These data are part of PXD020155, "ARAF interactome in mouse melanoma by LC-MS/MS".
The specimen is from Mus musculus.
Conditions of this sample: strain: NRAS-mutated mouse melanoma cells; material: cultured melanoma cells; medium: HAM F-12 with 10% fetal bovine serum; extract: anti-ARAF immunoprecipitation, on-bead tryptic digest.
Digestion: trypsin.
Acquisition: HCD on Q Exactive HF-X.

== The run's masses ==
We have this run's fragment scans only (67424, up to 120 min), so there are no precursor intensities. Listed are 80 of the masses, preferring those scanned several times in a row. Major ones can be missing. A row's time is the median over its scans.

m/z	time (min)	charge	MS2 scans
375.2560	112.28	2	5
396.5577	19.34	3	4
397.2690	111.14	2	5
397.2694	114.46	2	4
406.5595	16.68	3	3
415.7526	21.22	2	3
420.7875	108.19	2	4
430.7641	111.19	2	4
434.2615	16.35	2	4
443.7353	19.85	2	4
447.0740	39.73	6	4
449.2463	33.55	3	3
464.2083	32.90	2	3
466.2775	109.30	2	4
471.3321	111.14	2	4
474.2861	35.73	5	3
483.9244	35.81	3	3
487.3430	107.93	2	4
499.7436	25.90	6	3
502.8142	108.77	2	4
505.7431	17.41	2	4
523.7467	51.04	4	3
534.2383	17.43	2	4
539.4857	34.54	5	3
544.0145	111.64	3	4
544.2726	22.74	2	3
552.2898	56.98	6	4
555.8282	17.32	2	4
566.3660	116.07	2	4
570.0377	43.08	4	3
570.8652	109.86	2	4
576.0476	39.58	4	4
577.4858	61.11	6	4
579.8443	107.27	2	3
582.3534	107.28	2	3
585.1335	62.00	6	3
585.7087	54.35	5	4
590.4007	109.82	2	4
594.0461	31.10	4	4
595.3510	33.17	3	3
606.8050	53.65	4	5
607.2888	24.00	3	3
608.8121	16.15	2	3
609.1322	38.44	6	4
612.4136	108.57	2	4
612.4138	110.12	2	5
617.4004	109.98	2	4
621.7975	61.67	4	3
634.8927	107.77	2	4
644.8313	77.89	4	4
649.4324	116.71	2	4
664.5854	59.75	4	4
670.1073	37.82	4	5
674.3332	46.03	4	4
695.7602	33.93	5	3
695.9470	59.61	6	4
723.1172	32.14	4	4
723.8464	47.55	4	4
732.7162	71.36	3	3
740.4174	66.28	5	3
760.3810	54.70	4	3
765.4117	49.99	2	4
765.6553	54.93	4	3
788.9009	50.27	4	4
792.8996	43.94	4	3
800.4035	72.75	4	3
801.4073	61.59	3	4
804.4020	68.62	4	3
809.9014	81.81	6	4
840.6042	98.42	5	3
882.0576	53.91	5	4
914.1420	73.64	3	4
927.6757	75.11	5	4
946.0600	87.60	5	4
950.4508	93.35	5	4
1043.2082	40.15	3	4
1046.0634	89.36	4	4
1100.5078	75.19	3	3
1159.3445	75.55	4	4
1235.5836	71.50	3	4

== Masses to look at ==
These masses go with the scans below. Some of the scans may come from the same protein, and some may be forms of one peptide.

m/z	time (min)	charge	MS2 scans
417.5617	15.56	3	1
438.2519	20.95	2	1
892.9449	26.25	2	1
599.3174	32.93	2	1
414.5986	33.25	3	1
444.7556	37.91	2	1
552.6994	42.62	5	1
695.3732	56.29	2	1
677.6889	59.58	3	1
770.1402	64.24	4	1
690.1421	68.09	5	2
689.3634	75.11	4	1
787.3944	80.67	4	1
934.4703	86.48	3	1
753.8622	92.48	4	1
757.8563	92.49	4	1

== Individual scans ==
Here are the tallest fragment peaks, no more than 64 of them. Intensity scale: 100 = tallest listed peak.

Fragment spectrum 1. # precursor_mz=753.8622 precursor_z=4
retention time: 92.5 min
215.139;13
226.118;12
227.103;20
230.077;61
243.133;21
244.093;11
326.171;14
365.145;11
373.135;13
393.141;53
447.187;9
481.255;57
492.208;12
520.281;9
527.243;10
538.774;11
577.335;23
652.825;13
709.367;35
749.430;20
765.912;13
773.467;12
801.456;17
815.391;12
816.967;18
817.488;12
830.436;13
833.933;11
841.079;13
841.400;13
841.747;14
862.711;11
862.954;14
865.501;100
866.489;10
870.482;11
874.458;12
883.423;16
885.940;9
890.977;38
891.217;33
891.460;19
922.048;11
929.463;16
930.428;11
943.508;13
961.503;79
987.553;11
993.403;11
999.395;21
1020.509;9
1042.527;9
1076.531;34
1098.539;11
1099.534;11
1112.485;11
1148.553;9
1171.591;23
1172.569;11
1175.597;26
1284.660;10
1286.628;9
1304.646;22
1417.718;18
What each peak is: 520.281 = y4, 749.430 = y6 +TK, 961.503 = y8 +PD, 481.255 = y8 2+, 1076.531 = y9 +D, 538.774 = y9 2+, 1175.597 = y10 +V, 1304.646 = y11 +E, 652.825 = y11 2+, 1417.718 = y12 +I, 709.367 = y12 2+, 765.912 = y13 2+ +I, 830.436 = y14 2+ +E, 1098.539 = y19 2+, 841.079 = y22 3+ +PEV, 230.077 = b2 +DN, 393.141 = b3 +Y, 492.208 = b4 +V, 1286.628 = y11-H2O, 885.940 = y15-NH3 2+, 365.145 = a3, 215.139 = internal-EI-CO, 227.103 = internal-PE, 243.133 = internal-EI, 326.171 = internal-VPE
ID: DNYVPEVSALDQEIIEVDPDTKEMLK + a sodium ion in place of a proton (+21.982 Da) (site open) [fairly confident]

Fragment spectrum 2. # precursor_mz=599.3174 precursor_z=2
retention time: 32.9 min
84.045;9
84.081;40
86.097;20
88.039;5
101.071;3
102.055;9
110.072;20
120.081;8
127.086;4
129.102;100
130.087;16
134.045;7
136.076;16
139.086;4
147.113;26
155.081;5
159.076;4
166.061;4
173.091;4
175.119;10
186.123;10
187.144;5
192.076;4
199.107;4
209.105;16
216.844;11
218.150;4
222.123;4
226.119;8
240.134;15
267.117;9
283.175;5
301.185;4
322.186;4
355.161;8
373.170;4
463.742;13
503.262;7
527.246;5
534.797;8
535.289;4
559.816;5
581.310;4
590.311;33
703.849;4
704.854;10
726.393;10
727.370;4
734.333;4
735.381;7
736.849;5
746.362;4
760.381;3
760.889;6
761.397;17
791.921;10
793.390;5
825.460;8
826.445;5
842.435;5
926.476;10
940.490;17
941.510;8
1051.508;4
What each peak is: 147.113 = y1 +K, 726.393 = y5, 825.460 = y6 +V, 940.490 = y7 +D, 534.797 = y8 2+ +K, 373.170 = b3 +EKD, 1051.508 = b8, 129.102 = y1-H2O, 130.087 = y1-NH3, 240.134 = b2-H2O, 355.161 = b3-H2O, 102.055 = a1, 590.311 = precursor-H2O 2+, 84.045 = E-H2O immonium, 84.081 = K-NH3 immonium, 88.039 = D immonium, 120.081 = F immonium
ID: EKDVERFFK [confident]

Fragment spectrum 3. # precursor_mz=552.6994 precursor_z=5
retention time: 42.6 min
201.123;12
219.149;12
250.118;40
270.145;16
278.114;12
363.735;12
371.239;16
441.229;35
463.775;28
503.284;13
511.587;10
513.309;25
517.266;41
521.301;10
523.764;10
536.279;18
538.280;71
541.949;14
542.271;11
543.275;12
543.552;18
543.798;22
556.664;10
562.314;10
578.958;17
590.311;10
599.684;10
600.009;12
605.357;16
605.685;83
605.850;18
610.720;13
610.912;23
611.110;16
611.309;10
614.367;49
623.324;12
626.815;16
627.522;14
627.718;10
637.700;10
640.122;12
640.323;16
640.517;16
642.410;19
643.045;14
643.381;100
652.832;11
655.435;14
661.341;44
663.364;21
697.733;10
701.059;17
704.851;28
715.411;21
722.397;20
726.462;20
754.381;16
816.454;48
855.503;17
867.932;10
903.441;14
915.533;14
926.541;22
What each peak is: 371.239 = y3 +PVR, 655.435 = y6 +GVK, 219.149 = y6 3+, 726.462 = y7 +A, 363.735 = y7 2+, 855.503 = y8 +E, 926.541 = y9 +A, 463.775 = y9 2+, 513.309 = y10 2+ +V, 605.850 = y12 2+ +GQ, 663.364 = y13 2+ +D, 661.341 = b10 2+, 441.229 = b10 3+, 517.266 = b12 3+ +LD, 536.279 = b13 3+ +G, 867.932 = b14 2+ +Q, 578.958 = b14 3+, 754.381 = b20 3+, 652.832 = b10-NH3 2+
ID: RYRPRDYTVNLDGQVAEAGVKPVR [fairly confident]

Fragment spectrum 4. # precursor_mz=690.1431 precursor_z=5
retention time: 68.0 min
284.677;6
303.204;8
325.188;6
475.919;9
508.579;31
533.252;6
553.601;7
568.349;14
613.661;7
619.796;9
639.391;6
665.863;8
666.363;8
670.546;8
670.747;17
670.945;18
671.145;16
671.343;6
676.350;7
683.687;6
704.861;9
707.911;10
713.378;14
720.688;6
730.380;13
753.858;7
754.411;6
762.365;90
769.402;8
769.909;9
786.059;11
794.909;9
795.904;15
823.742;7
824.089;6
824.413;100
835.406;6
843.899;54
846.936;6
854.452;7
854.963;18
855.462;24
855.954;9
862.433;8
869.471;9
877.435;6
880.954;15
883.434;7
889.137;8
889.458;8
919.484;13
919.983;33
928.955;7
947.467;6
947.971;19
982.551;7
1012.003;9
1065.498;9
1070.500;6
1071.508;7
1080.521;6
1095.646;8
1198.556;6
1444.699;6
What each peak is: no ion series assigned
ID: no confident match

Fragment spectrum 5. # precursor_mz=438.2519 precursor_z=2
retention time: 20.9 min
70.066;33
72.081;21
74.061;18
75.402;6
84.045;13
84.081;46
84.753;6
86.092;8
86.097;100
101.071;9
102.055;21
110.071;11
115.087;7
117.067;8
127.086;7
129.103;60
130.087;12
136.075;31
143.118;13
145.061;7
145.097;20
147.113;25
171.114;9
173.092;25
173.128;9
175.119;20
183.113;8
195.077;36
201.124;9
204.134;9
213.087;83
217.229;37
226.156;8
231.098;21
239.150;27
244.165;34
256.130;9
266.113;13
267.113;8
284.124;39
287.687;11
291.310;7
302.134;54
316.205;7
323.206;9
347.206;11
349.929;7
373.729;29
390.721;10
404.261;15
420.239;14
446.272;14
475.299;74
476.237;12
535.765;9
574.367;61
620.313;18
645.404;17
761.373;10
What each peak is: 147.113 = y1 +K, 404.261 = y3 +TR, 475.299 = y4 +A, 574.367 = y5 +V, 287.687 = y5 2+, 645.404 = y6 +A, 323.206 = y6 2+, 373.729 = y7 2+ +T, 231.098 = b2 +[Acetyl]-ST, 302.134 = b3 +A, 129.103 = y1-H2O, 130.087 = y1-NH3, 213.087 = b2-H2O, 284.124 = b3-H2O, 102.055 = a1, 72.081 = V immonium, 74.061 = T immonium, 84.081 = K-NH3 immonium
ID: [Acetyl]-STAVATRK [confident]

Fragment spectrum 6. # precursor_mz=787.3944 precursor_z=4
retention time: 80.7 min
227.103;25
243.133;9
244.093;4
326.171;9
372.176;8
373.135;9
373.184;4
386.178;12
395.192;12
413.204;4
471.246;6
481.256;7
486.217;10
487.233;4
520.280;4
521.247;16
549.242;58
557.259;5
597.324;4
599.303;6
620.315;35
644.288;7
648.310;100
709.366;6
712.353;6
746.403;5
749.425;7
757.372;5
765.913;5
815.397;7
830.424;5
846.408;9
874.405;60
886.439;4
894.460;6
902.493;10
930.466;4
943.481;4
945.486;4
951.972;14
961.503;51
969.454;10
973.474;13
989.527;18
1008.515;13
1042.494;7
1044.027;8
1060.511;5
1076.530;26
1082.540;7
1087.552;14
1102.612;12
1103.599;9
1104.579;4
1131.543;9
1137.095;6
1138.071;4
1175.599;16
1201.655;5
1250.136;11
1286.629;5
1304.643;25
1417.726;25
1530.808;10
Against scan 1, this peptide measures about 134.13 Da heavier. Shared peaks include scan 1's y8 2+, y9, y10, y11, y12, y12 2+, y13 2+ and y14 2+.
What each peak is: 520.280 = y4, 749.425 = y6 +TK, 961.503 = y8 +PD, 481.256 = y8 2+, 1076.530 = y9 +D, 1175.599 = y10 +V, 1304.643 = y11 +E, 1417.726 = y12 +I, 709.366 = y12 2+, 1530.808 = y13 +I, 765.913 = y13 2+, 830.424 = y14 2+ +E, 894.460 = y15 2+ +Q, 951.972 = y16 2+ +D, 1008.515 = y17 2+ +L, 1044.027 = y18 2+ +A, 1087.552 = y19 2+ +S, 1250.136 = y22 2+ +PEV, 386.178 = b3 +RDN, 549.242 = b4 +Y, 648.310 = b5 +V, 373.184 = b6 2+ +P, 874.405 = b7 +E, 973.474 = b8 +V, 1060.511 = b9 +S, 1131.543 = b10 +A, 1286.629 = y11-H2O, 1042.494 = b9-H2O, 521.247 = a4, 620.315 = a5, 846.408 = a7, 945.486 = a8, 227.103 = internal-PE, 243.133 = internal-EI, 244.093 = internal-DQ, 326.171 = internal-VPE, 373.135 = internal-DQE, 413.204 = internal-PEVS, 486.217 = internal-LDQE, 597.324 = internal-PEVSAL
ID: RDNYVPEVSALDQEIIEVDPDTKEMLK [confident]

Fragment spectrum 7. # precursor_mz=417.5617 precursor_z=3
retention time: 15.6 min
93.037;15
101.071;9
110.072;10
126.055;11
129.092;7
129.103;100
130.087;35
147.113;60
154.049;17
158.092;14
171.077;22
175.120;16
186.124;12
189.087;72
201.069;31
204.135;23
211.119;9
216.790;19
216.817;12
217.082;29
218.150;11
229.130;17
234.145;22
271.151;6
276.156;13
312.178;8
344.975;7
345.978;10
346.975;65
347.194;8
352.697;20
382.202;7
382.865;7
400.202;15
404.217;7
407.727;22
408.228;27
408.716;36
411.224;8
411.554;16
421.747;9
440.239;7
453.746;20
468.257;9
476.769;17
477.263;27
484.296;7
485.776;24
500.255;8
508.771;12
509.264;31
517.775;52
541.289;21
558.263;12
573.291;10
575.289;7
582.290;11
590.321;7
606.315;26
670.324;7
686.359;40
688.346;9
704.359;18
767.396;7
What each peak is: 175.120 = y1 +R, 312.178 = y2 +H, 440.239 = y3 +Q, 541.289 = y4 +T, 271.151 = y4 2+, 670.324 = y5 +E, 590.321 = y9 2+, 484.296 = b4, 158.092 = y1-NH3, 517.775 = y8-NH3 2+, 347.194 = b6-NH3 2+, 411.554 = precursor-H2O 3+, 101.071 = Q immonium, 110.072 = H immonium
ID: AQRKPETQHR [fairly confident]

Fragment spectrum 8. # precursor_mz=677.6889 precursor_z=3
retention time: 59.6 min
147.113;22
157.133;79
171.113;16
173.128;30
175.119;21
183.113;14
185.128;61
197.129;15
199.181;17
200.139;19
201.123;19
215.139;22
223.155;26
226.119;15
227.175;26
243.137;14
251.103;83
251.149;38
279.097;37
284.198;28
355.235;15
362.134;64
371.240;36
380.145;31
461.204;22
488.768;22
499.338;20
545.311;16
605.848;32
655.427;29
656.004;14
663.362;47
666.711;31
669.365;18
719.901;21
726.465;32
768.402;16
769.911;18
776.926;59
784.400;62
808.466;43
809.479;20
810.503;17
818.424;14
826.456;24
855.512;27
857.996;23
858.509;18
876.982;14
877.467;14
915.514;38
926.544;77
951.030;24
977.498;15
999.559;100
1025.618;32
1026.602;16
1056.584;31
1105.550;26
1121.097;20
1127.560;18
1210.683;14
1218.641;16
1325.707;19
Relative to scan 3, the neutral mass is about 728.42 Da lighter. Recurring here: that scan's y3, y6, y7, y8, y9, y12 2+ and y13 2+.
What each peak is: 175.119 = y1 +R, 371.240 = y3 +PV, 499.338 = y4 +K, 655.427 = y6 +GV, 726.465 = y7 +A, 855.512 = y8 +E, 926.544 = y9 +A, 1025.618 = y10 +V, 1210.683 = y12 +GQ, 605.848 = y12 2+, 1325.707 = y13 +D, 663.362 = y13 2+, 719.901 = y14 2+ +L, 776.926 = y15 2+ +N, 826.456 = y16 2+ +V, 876.982 = y17 2+ +T, 279.097 = b2 +DY, 380.145 = b3 +T, 768.402 = y15-NH3 2+, 362.134 = b3-H2O, 461.204 = b4-H2O, 251.103 = a2, 171.113 = internal-VA, 173.128 = internal-TV-CO, 183.113 = internal-TV-H2O, 197.129 = internal-PV, 201.123 = internal-TV
ID: DYTVNLDGQVAEAGVKPVR [confident]

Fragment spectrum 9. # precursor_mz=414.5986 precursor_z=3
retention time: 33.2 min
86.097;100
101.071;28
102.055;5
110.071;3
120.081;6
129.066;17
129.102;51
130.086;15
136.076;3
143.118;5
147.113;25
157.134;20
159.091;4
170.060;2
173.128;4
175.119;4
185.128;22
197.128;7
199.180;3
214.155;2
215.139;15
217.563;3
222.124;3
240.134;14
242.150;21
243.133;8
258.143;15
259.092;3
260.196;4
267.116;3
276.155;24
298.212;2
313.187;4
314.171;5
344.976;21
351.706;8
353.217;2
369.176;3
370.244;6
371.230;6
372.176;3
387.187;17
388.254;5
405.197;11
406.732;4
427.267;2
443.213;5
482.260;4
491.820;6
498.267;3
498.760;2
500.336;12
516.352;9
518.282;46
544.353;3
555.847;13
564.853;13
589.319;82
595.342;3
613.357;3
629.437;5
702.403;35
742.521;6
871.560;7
What each peak is: 147.113 = y1 +K, 260.196 = y2 +I, 388.254 = y3 +Q, 516.352 = y4 +K, 629.437 = y5 +L, 742.521 = y6 +L, 871.560 = y7 +E, 500.336 = y8 2+ +K, 564.853 = y9 2+ +E, 243.133 = b2 +LE, 371.230 = b3 +K, 613.357 = b5 +EL, 129.102 = y1-H2O, 130.086 = y1-NH3, 370.244 = y3-H2O, 491.820 = y8-NH3 2+, 555.847 = y9-H2O 2+, 353.217 = b3-H2O, 482.260 = b4-H2O, 595.342 = b5-H2O, 215.139 = a2, 369.176 = internal-EKE-H2O, 387.187 = internal-EKE, 86.097 = L/I immonium, 101.071 = Q immonium, 102.055 = E immonium
ID: LEKELLKQIK [confident]

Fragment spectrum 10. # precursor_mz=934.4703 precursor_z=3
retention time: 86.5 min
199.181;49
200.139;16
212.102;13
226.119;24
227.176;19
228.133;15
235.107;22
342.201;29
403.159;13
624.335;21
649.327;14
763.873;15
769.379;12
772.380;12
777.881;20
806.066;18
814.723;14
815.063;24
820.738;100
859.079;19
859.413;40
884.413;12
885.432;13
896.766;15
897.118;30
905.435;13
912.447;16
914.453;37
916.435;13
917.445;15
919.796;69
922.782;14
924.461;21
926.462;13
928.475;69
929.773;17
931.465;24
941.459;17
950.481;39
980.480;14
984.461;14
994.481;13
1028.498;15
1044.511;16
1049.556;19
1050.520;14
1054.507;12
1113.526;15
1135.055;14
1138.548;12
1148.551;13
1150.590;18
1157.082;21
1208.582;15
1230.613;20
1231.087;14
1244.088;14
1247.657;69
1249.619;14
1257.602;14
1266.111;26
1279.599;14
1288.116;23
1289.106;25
What each peak is: no ion series assigned
ID: unknown

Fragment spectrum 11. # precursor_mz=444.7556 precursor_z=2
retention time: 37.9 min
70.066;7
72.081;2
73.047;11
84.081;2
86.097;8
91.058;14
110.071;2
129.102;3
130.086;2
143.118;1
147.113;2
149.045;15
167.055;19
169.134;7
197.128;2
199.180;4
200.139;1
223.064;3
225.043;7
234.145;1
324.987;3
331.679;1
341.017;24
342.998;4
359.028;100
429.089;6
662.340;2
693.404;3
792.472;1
What each peak is: 147.113 = y1 +K, 234.145 = y2 +S, 662.340 = y6, 129.102 = y1-H2O, 130.086 = y1-NH3, 199.180 = a2, 84.081 = K-NH3 immonium, 86.097 = L/I immonium
ID: LIEADISK [leaning]

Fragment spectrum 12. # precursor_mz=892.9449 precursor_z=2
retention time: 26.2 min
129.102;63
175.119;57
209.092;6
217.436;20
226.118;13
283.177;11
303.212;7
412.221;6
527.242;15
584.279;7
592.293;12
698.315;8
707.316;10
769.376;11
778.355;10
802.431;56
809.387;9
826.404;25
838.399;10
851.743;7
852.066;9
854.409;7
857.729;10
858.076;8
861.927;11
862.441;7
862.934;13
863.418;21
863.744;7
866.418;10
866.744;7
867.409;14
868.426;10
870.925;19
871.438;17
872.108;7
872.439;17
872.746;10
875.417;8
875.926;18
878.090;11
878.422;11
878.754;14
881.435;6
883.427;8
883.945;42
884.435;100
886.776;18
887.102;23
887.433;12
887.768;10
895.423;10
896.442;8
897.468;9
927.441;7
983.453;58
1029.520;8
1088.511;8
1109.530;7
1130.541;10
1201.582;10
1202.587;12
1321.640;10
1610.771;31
What each peak is: 175.119 = y1 +R, 303.212 = y2 +K, 802.431 = y6, 1088.511 = y9 +GND, 1201.582 = y10 +L, 584.279 = b4, 868.426 = b7 +LGN, 983.453 = b8 +D, 1130.541 = b9 +F, 1610.771 = b13, 592.293 = y10-H2O 2+, 883.945 = precursor-H2O 2+, 884.435 = precursor-NH3 2+, 1202.587 = y10 isotope
ID: YYTRLGNDFHTNKR [confident]

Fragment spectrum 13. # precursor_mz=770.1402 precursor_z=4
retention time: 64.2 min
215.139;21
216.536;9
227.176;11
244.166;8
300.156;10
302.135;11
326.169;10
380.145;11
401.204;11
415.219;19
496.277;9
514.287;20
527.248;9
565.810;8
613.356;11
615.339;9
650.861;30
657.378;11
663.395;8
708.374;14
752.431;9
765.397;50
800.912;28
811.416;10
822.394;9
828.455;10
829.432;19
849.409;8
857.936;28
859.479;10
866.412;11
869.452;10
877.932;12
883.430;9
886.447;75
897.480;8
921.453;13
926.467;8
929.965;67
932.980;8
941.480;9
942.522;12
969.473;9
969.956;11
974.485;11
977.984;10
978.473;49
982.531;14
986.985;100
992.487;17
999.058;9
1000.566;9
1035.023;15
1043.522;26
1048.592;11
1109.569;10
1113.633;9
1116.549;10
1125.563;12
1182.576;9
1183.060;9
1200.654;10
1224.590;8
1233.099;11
What each peak is: 244.166 = y2 +PK, 565.810 = y10 2+, 615.339 = y11 2+ +V, 650.861 = y12 2+ +A, 708.374 = y13 2+ +D, 765.397 = y14 2+ +N, 800.912 = y15 2+ +A, 857.936 = y16 2+ +N, 886.447 = y17 2+ +G, 929.965 = y18 2+ +S, 986.985 = y19 2+ +N, 1043.522 = y20 2+ +L, 1182.576 = y22 2+ +DY, 1233.099 = y23 2+ +T, 822.394 = y23 3+, 215.139 = b2 +LT, 415.219 = b4 +EA, 514.287 = b5 +V, 613.356 = b6 +V, 829.432 = b8 +TD, 992.487 = b9 +Y, 877.932 = y17-NH3 2+, 921.453 = y18-NH3 2+, 977.984 = y19-H2O 2+, 978.473 = y19-NH3 2+, 1035.023 = y20-NH3 2+, 1116.549 = y21-NH3 2+, 1224.590 = y23-NH3 2+, 326.169 = b3-H2O, 496.277 = b5-H2O, 811.416 = b8-H2O, 974.485 = b9-H2O, 300.156 = internal-EAV, 302.135 = internal-TEA, 380.145 = internal-TDY, 401.204 = internal-TEAV
ID: LTEAVVTDYLNSGNANDAVSGVREMRAPK [confident]

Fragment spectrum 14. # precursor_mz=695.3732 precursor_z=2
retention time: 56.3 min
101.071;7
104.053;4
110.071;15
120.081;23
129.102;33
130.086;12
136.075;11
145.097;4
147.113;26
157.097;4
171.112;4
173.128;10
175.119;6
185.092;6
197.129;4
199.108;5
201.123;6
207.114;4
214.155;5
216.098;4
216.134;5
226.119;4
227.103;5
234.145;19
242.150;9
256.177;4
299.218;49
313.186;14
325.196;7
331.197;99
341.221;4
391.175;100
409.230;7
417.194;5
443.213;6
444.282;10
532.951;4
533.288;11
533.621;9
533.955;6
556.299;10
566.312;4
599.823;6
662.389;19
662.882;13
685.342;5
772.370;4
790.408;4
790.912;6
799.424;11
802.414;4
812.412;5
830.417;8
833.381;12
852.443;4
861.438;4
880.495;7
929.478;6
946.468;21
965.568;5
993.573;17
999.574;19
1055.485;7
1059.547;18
What each peak is: 147.113 = y1 +K, 234.145 = y2 +S, 331.197 = y3 +P, 444.282 = y4 +I, 999.574 = y9, 256.177 = b2 +RV, 391.175 = b3 +C[Dioxidation], 833.381 = b7, 417.194 = b7 2+, 946.468 = b8 +I, 1059.547 = b9 +I, 129.102 = y1-H2O, 130.086 = y1-NH3, 216.134 = y2-H2O, 313.186 = y3-H2O, 157.097 = internal-PS-CO, 185.092 = internal-PS, 443.213 = internal-EEIA
ID: RVC[Dioxidation]EEIAIIPSK [fairly confident]

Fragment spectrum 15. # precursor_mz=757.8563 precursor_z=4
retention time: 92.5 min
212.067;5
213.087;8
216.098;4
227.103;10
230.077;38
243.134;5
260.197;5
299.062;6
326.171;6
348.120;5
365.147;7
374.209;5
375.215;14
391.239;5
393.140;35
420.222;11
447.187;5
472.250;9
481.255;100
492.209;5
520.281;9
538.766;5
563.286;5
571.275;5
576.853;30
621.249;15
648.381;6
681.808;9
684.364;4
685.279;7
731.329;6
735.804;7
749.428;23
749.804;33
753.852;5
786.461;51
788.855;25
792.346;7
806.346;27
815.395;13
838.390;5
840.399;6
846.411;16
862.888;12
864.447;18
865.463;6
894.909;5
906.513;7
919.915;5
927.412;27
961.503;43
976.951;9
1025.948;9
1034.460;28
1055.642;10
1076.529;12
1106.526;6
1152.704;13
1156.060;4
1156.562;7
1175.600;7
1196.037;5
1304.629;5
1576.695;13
Against scan 1, the neutral mass is about 15.98 Da heavier. Shared peaks include scan 1's y4, y6, y8, y8 2+, y9, y9 2+, y10 and y11. Shifted by that mass, divided by the ion's charge: that scan's y19 2+ to 1106.526, y22 3+ to 846.411.
What each peak is: 260.197 = y2 +LK, 391.239 = y3 +M, 520.281 = y4 +E, 648.381 = y5 +K, 749.428 = y6 +T, 375.215 = y6 2+, 864.447 = y7 +D, 961.503 = y8 +P, 481.255 = y8 2+, 1076.529 = y9 +D, 538.766 = y9 2+, 1175.600 = y10 +V, 1304.629 = y11 +E, 1106.526 = y19 2+, 1156.060 = y20 2+ +V, 846.411 = y22 3+ +PE, 230.077 = b2 +DN, 393.140 = b3 +Y, 492.209 = b4 +V, 374.209 = y3-NH3, 472.250 = y8-H2O 2+, 212.067 = b2-H2O, 365.147 = a3, 213.087 = internal-DP, 227.103 = internal-PE, 243.134 = internal-EI, 326.171 = internal-VPE, 571.275 = internal-PDTKE, 1156.562 = y20 2+ isotope
ID: DNYVPEVSALDQEIIEVDPDTKEMLK + a calcium ion in place of two protons (+37.947 Da) (site open) [fairly confident]

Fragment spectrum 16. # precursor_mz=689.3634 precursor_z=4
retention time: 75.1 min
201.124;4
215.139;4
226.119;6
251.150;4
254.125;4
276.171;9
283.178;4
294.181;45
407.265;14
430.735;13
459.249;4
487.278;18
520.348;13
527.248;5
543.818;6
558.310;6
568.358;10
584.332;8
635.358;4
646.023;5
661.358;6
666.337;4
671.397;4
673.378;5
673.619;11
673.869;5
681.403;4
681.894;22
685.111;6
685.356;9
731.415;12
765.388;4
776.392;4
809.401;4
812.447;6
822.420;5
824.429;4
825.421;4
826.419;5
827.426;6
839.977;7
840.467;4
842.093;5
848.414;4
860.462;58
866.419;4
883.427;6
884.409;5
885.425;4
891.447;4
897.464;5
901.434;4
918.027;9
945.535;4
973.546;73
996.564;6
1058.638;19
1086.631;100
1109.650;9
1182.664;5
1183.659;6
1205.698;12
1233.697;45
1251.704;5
What each peak is: no ion series assigned
ID: none found

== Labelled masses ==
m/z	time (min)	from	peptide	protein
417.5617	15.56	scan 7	AQRKPETQHR	Srpk1
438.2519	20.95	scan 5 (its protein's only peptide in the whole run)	[Acetyl]-STAVATRK	Rrp9 (rests on one peptide)
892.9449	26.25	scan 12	YYTRLGNDFHTNKR	Rps17
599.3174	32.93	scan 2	EKDVERFFK	Srsf5
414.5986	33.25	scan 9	LEKELLKQIK	Eif4g2
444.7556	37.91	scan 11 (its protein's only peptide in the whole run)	LIEADISK (uncertain)	Cdk5rap3, if the peptide is right (rests on one peptide)
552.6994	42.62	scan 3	RYRPRDYTVNLDGQVAEAGVKPVR	Med26
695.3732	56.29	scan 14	RVC[Dioxidation]EEIAIIPSK	Rps17
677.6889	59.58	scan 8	DYTVNLDGQVAEAGVKPVR	Med26
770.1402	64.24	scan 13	LTEAVVTDYLNSGNANDAVSGVREMRAPK	Eif4g2
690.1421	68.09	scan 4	unknown	-
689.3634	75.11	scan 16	unknown	-
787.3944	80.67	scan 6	RDNYVPEVSALDQEIIEVDPDTKEMLK	Rps17
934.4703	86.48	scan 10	unknown	-
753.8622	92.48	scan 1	DNYVPEVSALDQEIIEVDPDTKEMLK plus a sodium ion in place of a proton (+21.982 Da), site not determined	Rps17
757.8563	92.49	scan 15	DNYVPEVSALDQEIIEVDPDTKEMLK plus a calcium ion in place of two protons (+37.947 Da), site not determined	Rps17

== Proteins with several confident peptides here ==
- Scans 1, 6, 12, 14 and 15: 4 peptides of Small ribosomal subunit protein eS17 (Rps17, P63276). These scans cover residues 20-44 and 81-107 of its 135 residues.
- Scans 3 and 8: 2 peptides of Mediator of RNA polymerase II transcription subunit 26 (Med26, Q7TN02). These scans cover residues 384-407 of its 588 residues.
- Scans 9 and 13: 2 peptides of Eukaryotic translation initiation factor 4 gamma 2 (Eif4g2, Q62448). These scans cover residues 546-574 and 732-741 of its 906 residues.